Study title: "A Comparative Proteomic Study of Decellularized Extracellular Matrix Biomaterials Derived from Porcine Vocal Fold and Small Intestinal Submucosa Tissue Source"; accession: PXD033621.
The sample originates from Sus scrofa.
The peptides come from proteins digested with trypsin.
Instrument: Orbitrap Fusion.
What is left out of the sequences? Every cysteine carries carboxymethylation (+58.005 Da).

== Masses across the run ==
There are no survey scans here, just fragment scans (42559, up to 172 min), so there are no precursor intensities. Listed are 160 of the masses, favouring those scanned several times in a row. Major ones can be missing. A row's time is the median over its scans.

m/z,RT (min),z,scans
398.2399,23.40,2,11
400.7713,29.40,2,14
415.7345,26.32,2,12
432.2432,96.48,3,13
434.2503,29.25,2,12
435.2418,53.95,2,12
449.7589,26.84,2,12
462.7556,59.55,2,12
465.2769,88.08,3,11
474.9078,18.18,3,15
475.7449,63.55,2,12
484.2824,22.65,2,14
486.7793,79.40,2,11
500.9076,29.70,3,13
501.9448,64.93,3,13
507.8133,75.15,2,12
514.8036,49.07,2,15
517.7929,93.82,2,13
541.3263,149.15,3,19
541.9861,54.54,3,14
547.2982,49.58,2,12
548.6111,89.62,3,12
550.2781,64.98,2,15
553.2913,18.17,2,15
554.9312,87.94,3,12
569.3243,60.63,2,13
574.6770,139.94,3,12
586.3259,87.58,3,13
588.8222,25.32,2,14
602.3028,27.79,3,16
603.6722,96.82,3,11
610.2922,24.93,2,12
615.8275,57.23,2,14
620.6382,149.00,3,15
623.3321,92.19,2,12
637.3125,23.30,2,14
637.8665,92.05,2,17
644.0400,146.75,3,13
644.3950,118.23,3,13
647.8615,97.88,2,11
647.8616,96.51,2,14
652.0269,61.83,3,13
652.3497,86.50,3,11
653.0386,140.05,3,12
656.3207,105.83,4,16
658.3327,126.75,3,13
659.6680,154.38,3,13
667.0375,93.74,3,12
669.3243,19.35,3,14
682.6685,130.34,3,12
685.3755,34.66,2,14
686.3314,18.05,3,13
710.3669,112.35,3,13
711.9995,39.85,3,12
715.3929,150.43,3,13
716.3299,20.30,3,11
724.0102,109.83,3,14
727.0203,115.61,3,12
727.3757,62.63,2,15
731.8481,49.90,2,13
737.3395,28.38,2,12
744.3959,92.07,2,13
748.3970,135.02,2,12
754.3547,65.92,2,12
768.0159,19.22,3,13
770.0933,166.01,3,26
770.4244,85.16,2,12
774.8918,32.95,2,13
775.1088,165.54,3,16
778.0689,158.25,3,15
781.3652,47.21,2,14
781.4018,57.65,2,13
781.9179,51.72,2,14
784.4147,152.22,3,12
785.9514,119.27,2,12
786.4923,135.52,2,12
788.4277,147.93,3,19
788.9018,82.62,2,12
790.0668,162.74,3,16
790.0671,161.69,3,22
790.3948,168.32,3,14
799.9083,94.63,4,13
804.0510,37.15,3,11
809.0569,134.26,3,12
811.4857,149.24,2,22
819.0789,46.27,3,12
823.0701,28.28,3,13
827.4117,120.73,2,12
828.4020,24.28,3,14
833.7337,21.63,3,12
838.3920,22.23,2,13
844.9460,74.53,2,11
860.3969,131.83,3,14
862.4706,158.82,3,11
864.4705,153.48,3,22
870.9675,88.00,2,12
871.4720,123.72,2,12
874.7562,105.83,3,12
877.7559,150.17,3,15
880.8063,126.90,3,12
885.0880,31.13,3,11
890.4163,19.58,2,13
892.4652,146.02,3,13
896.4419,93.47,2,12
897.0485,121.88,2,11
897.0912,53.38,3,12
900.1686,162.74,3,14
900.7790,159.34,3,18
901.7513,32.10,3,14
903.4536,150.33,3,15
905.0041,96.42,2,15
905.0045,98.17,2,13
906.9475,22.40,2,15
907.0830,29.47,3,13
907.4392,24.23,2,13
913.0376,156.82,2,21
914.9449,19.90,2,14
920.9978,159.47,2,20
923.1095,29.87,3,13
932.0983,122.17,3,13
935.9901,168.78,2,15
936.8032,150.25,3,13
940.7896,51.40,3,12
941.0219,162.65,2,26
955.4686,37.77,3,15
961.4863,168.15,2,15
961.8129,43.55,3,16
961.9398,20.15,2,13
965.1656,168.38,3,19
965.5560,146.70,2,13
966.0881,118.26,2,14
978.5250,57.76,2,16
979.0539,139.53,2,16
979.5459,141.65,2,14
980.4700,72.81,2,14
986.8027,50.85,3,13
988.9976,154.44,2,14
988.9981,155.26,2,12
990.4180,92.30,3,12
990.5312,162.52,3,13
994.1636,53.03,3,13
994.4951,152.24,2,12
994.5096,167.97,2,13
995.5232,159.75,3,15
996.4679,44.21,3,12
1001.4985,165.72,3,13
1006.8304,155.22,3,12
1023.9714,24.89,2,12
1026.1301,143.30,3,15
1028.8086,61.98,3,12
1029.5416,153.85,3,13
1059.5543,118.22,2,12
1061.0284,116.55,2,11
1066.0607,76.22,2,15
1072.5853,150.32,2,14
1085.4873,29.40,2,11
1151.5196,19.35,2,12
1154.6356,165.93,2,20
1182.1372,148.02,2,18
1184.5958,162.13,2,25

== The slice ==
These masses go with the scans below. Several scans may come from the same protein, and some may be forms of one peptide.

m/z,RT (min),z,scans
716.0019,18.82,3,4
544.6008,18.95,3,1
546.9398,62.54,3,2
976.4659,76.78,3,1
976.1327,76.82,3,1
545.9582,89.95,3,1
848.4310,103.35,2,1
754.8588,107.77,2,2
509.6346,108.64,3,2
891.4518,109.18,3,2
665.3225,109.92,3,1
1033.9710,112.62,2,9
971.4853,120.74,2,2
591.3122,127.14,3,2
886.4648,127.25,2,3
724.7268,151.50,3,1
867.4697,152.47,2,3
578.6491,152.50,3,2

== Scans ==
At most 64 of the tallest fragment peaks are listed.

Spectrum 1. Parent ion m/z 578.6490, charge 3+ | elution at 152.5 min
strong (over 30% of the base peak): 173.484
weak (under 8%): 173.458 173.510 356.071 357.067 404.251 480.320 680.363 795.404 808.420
Proposed sequence: ELQLESLLGAFESLGK
Match confidence: 0.60
Alternative assignments: n/a
Fragment matches:
y4: 404.251
y6: 680.363
y8: 808.420

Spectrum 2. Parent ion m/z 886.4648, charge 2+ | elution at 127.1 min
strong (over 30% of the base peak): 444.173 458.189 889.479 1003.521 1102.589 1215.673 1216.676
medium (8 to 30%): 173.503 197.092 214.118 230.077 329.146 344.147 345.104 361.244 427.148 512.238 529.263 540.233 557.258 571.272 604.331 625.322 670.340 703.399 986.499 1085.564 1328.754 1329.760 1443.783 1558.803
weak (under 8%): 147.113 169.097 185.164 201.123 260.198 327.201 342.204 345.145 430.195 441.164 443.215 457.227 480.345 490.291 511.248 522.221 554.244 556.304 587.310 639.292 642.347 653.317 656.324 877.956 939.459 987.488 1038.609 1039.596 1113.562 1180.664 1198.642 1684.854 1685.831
Proposed sequence: VNDDIIVNWVNETLK
Match confidence: 0.99
Alternative assignments: n/a
Fragment matches:
y1: 147.113
b2-NH3: 197.092
b2: 214.118
internal-ND: 230.077
y2: 260.198
internal-IVN: 327.201
b3: 329.146
internal-DII: 342.204
internal-DDI: 344.147
internal-NDD: 345.104
y3: 361.244
b4-NH3: 427.148
b4: 444.173
internal-DDII: 457.227
internal-NDDI: 458.189
y4: 490.291
a5: 529.263
b5-NH3: 540.233
b5: 557.258
y5-NH3: 587.310
y5: 604.331
a6: 642.347
b6-NH3: 653.317
b6: 670.340
y6: 703.399
prec-NH3^2: 877.956
y7: 889.479
y8-NH3: 986.499
y8: 1003.521
y9-NH3: 1085.564
y9: 1102.589
y10-NH3: 1198.642
y10: 1215.673
y10 isotope: 1216.676
y11: 1328.754
y11 isotope: 1329.760
y12: 1443.783
y13: 1558.803

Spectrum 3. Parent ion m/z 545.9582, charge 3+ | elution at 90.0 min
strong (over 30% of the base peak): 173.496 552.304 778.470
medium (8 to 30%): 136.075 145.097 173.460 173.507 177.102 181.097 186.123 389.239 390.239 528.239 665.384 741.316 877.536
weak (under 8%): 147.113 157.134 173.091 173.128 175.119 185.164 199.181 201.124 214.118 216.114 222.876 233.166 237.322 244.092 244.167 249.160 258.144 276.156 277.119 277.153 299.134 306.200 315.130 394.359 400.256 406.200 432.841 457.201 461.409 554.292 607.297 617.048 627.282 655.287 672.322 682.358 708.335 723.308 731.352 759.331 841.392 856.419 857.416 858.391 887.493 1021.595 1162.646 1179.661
Proposed sequence: NVDQASGSVLLYLEK
Match confidence: 0.99
Alternative assignments: n/a
Fragment matches:
imm(Y): 136.075
y1: 147.113
a2: 186.123
b2: 214.118
y2-H2O: 258.144
y2: 276.156
internal-DQA: 315.130
y3: 389.239
internal-LLY: 390.239
internal-YLE: 406.200
b4: 457.201
b5: 528.239
y4: 552.304
y5: 665.384
b8-H2O: 741.316
b8: 759.331
y6: 778.470
b9: 858.391
y7: 877.536
y9: 1021.595
y11-NH3: 1162.646
y11: 1179.661

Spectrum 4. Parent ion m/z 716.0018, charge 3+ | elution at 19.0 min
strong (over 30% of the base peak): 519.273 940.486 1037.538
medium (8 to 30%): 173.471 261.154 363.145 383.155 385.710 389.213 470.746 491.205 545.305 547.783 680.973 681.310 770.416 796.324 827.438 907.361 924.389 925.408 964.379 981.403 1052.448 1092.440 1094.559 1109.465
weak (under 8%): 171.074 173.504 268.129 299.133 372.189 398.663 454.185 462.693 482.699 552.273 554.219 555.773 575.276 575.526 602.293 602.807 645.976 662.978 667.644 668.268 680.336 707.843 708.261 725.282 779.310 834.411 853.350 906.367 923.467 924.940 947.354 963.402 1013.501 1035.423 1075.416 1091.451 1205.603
Proposed sequence: unassigned

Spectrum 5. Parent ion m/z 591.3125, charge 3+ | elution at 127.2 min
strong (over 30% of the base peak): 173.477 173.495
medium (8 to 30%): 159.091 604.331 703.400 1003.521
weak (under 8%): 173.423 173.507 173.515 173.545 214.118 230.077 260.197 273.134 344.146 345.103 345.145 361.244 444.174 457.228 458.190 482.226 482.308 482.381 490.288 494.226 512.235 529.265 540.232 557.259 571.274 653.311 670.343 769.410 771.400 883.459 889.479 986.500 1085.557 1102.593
Same neutral mass as scan 2, in a different charge state and at about the same time. Shared peaks include that scan's y2, y3, y4, y5, y6, y7, y8 and y9.
Proposed sequence: VNDDIIVNWVNETLK
Match confidence: 0.99
Alternative assignments: n/a
Fragment matches:
imm(W): 159.091
b2: 214.118
y2: 260.197
internal-DDI: 344.146
internal-NDD: 345.103
y3: 361.244
b4: 444.174
internal-DDII: 457.228
internal-NDDI: 458.190
y4: 490.288
a5: 529.265
b5-NH3: 540.232
b5: 557.259
y5: 604.331
b6-NH3: 653.311
b6: 670.343
y6: 703.400
b7: 769.410
y13-NH3^2: 771.400
b8: 883.459
y7: 889.479
y8-NH3: 986.500
y8: 1003.521
y9-NH3: 1085.557
y9: 1102.593

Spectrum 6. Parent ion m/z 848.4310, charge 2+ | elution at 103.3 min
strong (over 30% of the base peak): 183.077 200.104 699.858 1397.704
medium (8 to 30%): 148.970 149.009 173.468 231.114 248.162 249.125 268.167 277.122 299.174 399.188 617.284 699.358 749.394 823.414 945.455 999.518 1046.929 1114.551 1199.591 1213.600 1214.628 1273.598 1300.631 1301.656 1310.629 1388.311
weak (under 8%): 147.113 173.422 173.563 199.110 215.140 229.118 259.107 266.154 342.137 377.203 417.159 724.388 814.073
Proposed sequence: AQVPSVDFQSFLETK
Match confidence: 0.99
Alternative assignments: n/a
Fragment matches:
y1: 147.113
b2-NH3: 183.077
b2: 200.104
y2: 248.162
b3: 299.174
y3: 377.203
internal-PSVD: 399.188
y12^2: 699.358
y6: 724.388
y8: 999.518
y9: 1114.551
y10: 1213.600
y11: 1300.631
b12-H2O: 1301.656
y12: 1397.704

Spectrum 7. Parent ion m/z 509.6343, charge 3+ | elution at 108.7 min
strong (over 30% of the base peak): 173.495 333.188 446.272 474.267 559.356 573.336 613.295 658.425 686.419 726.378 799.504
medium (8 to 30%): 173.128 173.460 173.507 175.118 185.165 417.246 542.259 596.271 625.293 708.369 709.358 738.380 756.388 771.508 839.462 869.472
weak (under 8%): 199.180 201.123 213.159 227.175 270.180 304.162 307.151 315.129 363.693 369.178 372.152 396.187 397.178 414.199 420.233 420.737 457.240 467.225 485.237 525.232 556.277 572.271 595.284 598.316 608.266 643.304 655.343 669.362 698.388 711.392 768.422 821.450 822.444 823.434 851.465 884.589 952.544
Proposed sequence: TVAGQDAIIVLLGTR
Match confidence: 0.99
Alternative assignments: n/a
Fragment matches:
a2: 173.128
y1: 175.118
b2: 201.123
y3: 333.188
internal-AGQD: 372.152
y4: 446.272
b5: 457.240
y5: 559.356
b6: 572.271
b7-H2O: 625.293
b7: 643.304
y6: 658.425
b8-H2O: 738.380
b8: 756.388
y7: 771.508
b9-H2O: 851.465
b9: 869.472
y8: 884.589
Another precursor seems to contribute: QEGVQALILVGLER/3 at m/z 508.96, with y2 304.162, b3 315.129, b4 414.199, y3 417.246, y4 474.267, b5 542.259, y5 573.336, b6 613.295, y6 686.419, b7 726.378, y7 799.504, b8 839.462, b9 952.544

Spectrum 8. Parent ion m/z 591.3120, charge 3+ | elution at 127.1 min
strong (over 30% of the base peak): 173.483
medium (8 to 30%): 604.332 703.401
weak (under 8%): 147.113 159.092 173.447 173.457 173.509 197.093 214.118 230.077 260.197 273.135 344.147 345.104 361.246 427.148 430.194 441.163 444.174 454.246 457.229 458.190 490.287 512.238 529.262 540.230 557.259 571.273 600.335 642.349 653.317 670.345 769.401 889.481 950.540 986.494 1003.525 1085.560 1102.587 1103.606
Same neutral mass as scan 2, in a different charge state and at about the same time. The peaks in common include that scan's y2, y3, y4, y5, y6, y7, y8 and y9.
Proposed sequence: VNDDIIVNWVNETLK
Match confidence: 0.99
Alternative assignments: n/a
Fragment matches:
y1: 147.113
imm(W): 159.092
b2-NH3: 197.093
b2: 214.118
y2: 260.197
internal-DDI: 344.147
internal-NDD: 345.104
y3: 361.246
b4-NH3: 427.148
b4: 444.174
internal-DDII: 457.229
internal-NDDI: 458.190
y4: 490.287
a5: 529.262
b5-NH3: 540.230
b5: 557.259
y5: 604.332
a6: 642.349
b6-NH3: 653.317
b6: 670.345
y6: 703.401
y7: 889.481
y8-NH3: 986.494
y8: 1003.525
y9-NH3: 1085.560
y9: 1102.587

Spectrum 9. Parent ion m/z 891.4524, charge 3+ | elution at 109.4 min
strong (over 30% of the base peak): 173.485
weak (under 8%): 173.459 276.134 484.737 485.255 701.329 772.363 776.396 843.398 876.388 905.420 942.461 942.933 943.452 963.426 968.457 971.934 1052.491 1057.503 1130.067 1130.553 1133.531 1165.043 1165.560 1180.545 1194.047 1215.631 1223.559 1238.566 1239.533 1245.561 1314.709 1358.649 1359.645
Proposed sequence: TAIQAAGYPDKVVIGMDVAASEFYR
Match confidence: 0.90
Alternative assignments: n/a
Fragment matches:
y3: 485.255
y5: 701.329
y6: 772.363
b8: 776.396
y7: 843.398
y8: 942.461
y9: 1057.503
y21^2: 1130.067
b12: 1215.631
y11: 1245.561
b13: 1314.709
y12: 1358.649
y12 isotope: 1359.645

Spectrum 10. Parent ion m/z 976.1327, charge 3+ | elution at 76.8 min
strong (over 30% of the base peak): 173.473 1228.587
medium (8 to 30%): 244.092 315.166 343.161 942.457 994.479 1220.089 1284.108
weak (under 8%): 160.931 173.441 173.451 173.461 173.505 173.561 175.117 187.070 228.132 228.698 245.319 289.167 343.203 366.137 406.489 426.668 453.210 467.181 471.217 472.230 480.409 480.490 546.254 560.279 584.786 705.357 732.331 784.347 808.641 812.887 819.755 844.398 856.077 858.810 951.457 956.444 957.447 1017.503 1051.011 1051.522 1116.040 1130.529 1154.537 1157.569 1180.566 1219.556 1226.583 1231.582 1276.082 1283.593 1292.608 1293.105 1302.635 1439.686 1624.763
Proposed sequence: DAGVQPEEISYINAHATSTPLGDAAENR
Match confidence: 0.99
Alternative assignments: n/a
Fragment matches:
y1: 175.117
b2: 187.070
internal-VQ: 228.132
b3: 244.092
y2: 289.167
a4: 315.166
b4: 343.161
b5-H2O: 453.210
b5: 471.217
y5: 560.279
y7: 732.331
b15^2: 812.887
y9: 942.457
y19^2: 994.479
y20^2: 1051.011
y11: 1130.529
b24^2: 1219.556
y23-NH3^2: 1220.089
y23^2: 1228.587
y12: 1231.582
y24-H2O^2: 1283.593
y24-NH3^2: 1284.108
y24^2: 1292.608
y24^2 isotope: 1293.105
b12: 1302.635
y14: 1439.686
b15: 1624.763

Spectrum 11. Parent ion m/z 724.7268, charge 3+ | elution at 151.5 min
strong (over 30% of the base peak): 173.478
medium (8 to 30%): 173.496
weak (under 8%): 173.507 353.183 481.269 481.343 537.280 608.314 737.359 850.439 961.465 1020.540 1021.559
Proposed sequence: EQLLEALQNLGLLEAGSFAR
Match confidence: 0.90
Alternative assignments: n/a
Fragment matches:
b3-H2O: 353.183
y5: 537.280
y6: 608.314
y7: 737.359
y8: 850.439
y10: 1020.540

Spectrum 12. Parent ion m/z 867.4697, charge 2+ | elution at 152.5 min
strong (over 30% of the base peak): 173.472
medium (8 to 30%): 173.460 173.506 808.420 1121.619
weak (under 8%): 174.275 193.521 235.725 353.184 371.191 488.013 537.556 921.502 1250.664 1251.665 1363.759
Proposed sequence: ELQLESLLGAFESLGK
Match confidence: 0.90
Alternative assignments: n/a
Fragment matches:
b3-H2O: 353.184
b3: 371.191
y8: 808.420
y9: 921.502
y11: 1121.619
y12: 1250.664
y12 isotope: 1251.665
y13: 1363.759

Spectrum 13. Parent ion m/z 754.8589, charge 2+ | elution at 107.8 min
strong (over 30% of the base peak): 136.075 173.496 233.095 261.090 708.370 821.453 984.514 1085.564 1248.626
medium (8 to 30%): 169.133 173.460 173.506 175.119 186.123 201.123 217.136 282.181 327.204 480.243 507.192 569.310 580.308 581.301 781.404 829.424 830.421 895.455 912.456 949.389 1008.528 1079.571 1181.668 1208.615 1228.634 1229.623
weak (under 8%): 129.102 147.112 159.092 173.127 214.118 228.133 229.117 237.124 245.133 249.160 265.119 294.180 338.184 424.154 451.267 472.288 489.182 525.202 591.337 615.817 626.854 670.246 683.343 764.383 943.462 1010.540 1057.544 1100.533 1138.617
Proposed sequence: CVYTYIQELYR
Match confidence: 0.99
Alternative assignments: n/a
Fragment matches:
imm(Y): 136.075
y1: 175.119
a2: 233.095
internal-YT-CO: 237.124
b2: 261.090
internal-YT: 265.119
y2: 338.184
b3: 424.154
y3: 451.267
b4-H2O: 507.192
b4: 525.202
y4: 580.308
y9-H2O^2: 615.817
y5: 708.370
y6: 821.453
y7: 984.514
y8: 1085.564
y9: 1248.626

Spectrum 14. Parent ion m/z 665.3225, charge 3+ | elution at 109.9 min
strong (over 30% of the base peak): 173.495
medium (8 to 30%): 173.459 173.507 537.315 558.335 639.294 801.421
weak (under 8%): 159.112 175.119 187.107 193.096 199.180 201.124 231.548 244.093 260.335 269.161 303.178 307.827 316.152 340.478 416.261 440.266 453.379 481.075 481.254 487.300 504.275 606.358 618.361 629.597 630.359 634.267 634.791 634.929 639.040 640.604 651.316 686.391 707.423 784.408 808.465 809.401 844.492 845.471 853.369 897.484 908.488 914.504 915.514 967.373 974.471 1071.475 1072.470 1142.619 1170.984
Proposed sequence: SVEFEEMDILDQAALQR
Match confidence: 0.99
Alternative assignments: n/a
Fragment matches:
a2: 159.112
y1: 175.119
b2: 187.107
y2: 303.178
b3: 316.152
y3: 416.261
y4: 487.300
y5: 558.335
y6: 686.391
y7: 801.421
y8-NH3: 897.484
y8: 914.504
y8 isotope: 915.514
b8: 967.373
y10: 1142.619

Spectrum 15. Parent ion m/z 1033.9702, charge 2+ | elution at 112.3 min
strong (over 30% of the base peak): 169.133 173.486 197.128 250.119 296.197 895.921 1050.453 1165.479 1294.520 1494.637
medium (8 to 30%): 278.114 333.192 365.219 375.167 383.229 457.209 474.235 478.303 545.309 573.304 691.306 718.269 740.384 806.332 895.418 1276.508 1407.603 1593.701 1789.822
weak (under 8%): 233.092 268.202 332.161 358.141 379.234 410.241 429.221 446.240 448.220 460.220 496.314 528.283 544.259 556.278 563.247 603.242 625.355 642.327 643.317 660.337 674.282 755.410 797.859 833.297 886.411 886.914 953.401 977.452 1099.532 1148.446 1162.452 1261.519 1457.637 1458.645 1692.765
Proposed sequence: NYPVVSIEDPFDQDDWK
Match confidence: 0.99
Alternative assignments: n/a
Fragment matches:
internal-PV-CO: 169.133
internal-PV: 197.128
a2: 250.119
b2: 278.114
internal-PVV: 296.197
y2: 333.192
b3-NH3: 358.141
b3: 375.167
internal-PVVS: 383.229
a4: 446.240
y3: 448.220
b4-NH3: 457.209
b4: 474.235
internal-PVVSI: 496.314
a5: 545.309
b5-NH3: 556.278
y4: 563.247
b5: 573.304
internal-PFDQD: 603.242
internal-PVVSIE: 625.355
b6-H2O: 642.327
b6: 660.337
y5-NH3: 674.282
y5: 691.306
internal-PFDQDD: 718.269
b7-H2O: 755.410
y6: 806.332
y15-H2O^2: 886.411
y15-H2O^2 isotope: 886.914
y15^2: 895.418
y15^2 isotope: 895.921
y7: 953.401
y8: 1050.453
y9-NH3: 1148.446
y9: 1165.479
y10-H2O: 1276.508
y10: 1294.520
y11: 1407.603
y12: 1494.637
y13: 1593.701
y14: 1692.765
y15: 1789.822

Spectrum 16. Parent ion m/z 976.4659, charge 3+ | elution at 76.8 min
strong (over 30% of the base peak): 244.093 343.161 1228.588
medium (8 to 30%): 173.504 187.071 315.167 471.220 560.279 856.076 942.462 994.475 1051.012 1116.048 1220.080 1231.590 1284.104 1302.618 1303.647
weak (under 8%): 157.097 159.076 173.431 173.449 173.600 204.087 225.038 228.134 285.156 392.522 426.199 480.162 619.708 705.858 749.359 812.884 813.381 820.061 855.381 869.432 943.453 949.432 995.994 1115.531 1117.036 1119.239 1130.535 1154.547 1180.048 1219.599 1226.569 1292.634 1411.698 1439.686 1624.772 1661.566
Proposed sequence: DAGVQPEEISYINAHATSTPLGDAAENR as its M+1 isotope
Match confidence: 0.99
Alternative assignments: n/a
Fragment matches:
internal-GV: 157.097
a2: 159.076
b2: 187.071
internal-VQ: 228.134
b3: 244.093
internal-GVQ: 285.156
a4: 315.167
b4: 343.161
b5: 471.220
y5: 560.279
b15^2: 812.884
b15^2 isotope: 813.381
y17^2: 869.432
y9: 942.462
y19^2: 994.475
y20^2: 1051.012
y21^2: 1115.531
y11: 1130.535
y22^2: 1180.048
y23-NH3^2: 1220.080
y23^2: 1228.588
y12: 1231.590
y24-NH3^2: 1284.104
b12: 1302.618
y14: 1439.686
b15: 1624.772

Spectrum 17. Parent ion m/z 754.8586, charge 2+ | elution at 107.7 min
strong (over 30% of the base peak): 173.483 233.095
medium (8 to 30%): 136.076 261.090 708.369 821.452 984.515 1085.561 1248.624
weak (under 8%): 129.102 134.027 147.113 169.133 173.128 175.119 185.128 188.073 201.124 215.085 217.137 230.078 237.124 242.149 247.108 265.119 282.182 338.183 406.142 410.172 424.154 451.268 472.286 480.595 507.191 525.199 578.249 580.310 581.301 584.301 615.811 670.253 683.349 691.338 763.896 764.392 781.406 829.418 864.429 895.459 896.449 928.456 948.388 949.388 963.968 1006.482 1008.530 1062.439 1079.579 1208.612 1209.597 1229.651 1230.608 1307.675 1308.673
Same precursor as scan 13 and at about the same time. Shared peaks include that scan's y2, y3, y4, y5, y6, y7, y8 and y9.
Proposed sequence: CVYTYIQELYR
Match confidence: 0.99
Alternative assignments: n/a
Fragment matches:
a1: 134.027
imm(Y): 136.076
y1: 175.119
a2: 233.095
internal-YT-CO: 237.124
internal-IQ: 242.149
internal-YT-H2O: 247.108
b2: 261.090
internal-YT: 265.119
y2: 338.183
b3-H2O: 406.142
b3: 424.154
y3: 451.268
b4-H2O: 507.191
b4: 525.199
y4: 580.310
y9-H2O^2: 615.811
b5-H2O: 670.253
y5-NH3: 691.338
y5: 708.369
y6: 821.452
y7: 984.515
y8: 1085.561
y9-H2O: 1230.608
y9: 1248.624

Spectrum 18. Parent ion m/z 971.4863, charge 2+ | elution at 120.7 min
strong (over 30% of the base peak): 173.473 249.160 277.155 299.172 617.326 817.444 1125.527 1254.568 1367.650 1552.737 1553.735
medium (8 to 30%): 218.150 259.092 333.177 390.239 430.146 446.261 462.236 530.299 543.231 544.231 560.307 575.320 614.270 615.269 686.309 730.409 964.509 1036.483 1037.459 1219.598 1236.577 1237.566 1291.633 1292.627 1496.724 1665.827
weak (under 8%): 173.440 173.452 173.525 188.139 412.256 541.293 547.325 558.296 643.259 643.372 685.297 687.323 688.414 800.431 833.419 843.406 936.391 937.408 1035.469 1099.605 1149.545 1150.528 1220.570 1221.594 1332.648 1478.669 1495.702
Proposed sequence: IYLGQLECFSLGNLDAK
Match confidence: 0.99
Alternative assignments: n/a
Fragment matches:
y2: 218.150
a2: 249.160
b2: 277.155
internal-LGQ: 299.172
y3: 333.177
b3: 390.239
internal-LGQL: 412.256
y4: 446.261
internal-YLGQ: 462.236
a5: 547.325
b5-NH3: 558.296
y5: 560.307
b5: 575.320
y6: 617.326
y7: 730.409
b7: 817.444
y15^2: 833.419
y9: 964.509
b9: 1125.527
y11: 1254.568
y12: 1367.650
y13-NH3: 1478.669
y13: 1495.702
b13: 1496.724
y14: 1552.737
y14 isotope: 1553.735
y15: 1665.827

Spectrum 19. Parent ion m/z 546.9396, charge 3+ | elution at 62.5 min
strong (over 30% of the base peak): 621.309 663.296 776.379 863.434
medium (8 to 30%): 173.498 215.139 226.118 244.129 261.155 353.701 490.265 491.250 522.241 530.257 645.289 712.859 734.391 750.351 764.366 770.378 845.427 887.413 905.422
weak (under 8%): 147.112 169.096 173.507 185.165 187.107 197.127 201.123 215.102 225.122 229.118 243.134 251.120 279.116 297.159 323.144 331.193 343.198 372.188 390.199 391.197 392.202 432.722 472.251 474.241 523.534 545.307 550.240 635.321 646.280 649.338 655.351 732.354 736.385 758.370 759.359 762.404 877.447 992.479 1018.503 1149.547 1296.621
Proposed sequence: VDKFMIELDGTENK
Match confidence: 0.99
Alternative assignments: n/a
Fragment matches:
y1: 147.112
a2: 187.107
internal-LD-CO: 201.123
b2: 215.102
internal-IE-CO: 215.139
internal-IE-H2O: 225.122
internal-LD: 229.118
internal-IE: 243.134
y2-NH3: 244.129
internal-FM-CO: 251.120
y2: 261.155
internal-FM: 279.116
y6-H2O^2: 323.144
b3: 343.198
y3-H2O: 372.188
y3: 390.199
internal-DKF: 391.197
internal-FMI: 392.202
b4-H2O: 472.251
b4: 490.265
y4: 491.250
internal-DKFM: 522.241
y5-H2O: 530.257
b5: 621.309
y6-H2O: 645.289
y6: 663.296
y12^2: 712.859
b6: 734.391
y7-H2O: 758.370
y7-NH3: 759.359
y13^2: 770.378
y7: 776.379
b7-H2O: 845.427
b7: 863.434
y8-H2O: 887.413
y8: 905.422
y9: 1018.503
y10: 1149.547
y11: 1296.621

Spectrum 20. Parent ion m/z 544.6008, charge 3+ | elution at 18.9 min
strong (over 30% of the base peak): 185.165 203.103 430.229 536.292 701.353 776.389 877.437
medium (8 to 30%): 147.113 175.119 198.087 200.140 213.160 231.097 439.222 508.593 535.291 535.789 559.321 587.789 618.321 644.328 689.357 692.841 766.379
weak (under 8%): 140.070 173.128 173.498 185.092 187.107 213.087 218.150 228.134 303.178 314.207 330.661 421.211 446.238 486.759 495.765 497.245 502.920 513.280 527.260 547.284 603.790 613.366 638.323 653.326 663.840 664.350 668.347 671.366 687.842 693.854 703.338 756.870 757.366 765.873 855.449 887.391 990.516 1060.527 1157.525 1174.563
Proposed sequence: TENLNDEEKLNNAK
Match confidence: 0.99
Alternative assignments: n/a
Fragment matches:
y1: 147.113
y2-H2O: 200.140
a2: 203.103
b2-H2O: 213.087
y2: 218.150
b2: 231.097
y4: 446.238
y5: 559.321
y10^2: 587.789
y11^2: 644.328
y12-NH3^2: 692.841
y12^2: 701.353
y13-H2O^2: 756.870
y13-NH3^2: 757.366
y13^2: 765.873
y13^2 isotope: 766.379
y9: 1060.527
y10: 1174.563

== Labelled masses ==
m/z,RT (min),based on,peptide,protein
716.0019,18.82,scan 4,unknown,-
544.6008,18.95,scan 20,TENLNDEEKLNNAK,LCP1
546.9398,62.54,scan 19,VDKFMIELDGTENK,ENO3
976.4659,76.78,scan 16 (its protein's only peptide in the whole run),DAGVQPEEISYINAHATSTPLGDAAENR as its M+1 isotope,"3-oxoacyl-[acyl-carrier-protein] synthase, mitochondrial (A0A8D0HWN0) (rests on one peptide)"
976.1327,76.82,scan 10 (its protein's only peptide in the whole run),DAGVQPEEISYINAHATSTPLGDAAENR,"3-oxoacyl-[acyl-carrier-protein] synthase, mitochondrial (A0A8D0HWN0) (rests on one peptide)"
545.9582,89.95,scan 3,NVDQASGSVLLYLEK,ADIPOQ
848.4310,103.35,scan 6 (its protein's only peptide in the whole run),AQVPSVDFQSFLETK,"Trimethyllysine dioxygenase, mitochondrial (A0A8D0NPK4) (rests on one peptide)"
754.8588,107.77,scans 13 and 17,CVYTYIQELYR,Calponin-homology (CH) domain-containing protein (A0A8D0MQ24)
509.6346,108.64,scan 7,TVAGQDAIIVLLGTR,BLVRB
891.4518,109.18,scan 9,TAIQAAGYPDKVVIGMDVAASEFYR,ENO3
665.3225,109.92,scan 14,SVEFEEMDILDQAALQR,GALE
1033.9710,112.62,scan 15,NYPVVSIEDPFDQDDWK,ENO3
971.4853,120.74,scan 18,IYLGQLECFSLGNLDAK,GMDS
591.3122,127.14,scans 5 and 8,VNDDIIVNWVNETLK,LCP1
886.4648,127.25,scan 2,VNDDIIVNWVNETLK,LCP1
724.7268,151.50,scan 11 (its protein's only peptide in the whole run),EQLLEALQNLGLLEAGSFAR,U8 snoRNA-decapping enzyme (A0A480UGB7) (rests on one peptide)
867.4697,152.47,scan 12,ELQLESLLGAFESLGK,ECPAS
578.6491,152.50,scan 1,ELQLESLLGAFESLGK (uncertain),"ECPAS, if the peptide is right"

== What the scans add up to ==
- Scans 2, 5, 8 and 20: 2 peptides of Lymphocyte cytosolic protein 1 (LCP1, A0A4X1SET8). These scans cover residues 565-579 and 620-633 of its 676 residues.
- Scans 9, 15 and 19: 3 peptides of Beta-enolase (ENO3, Q1KYT0). These scans cover residues 90-103, 229-253 and 286-302 of its 434 residues.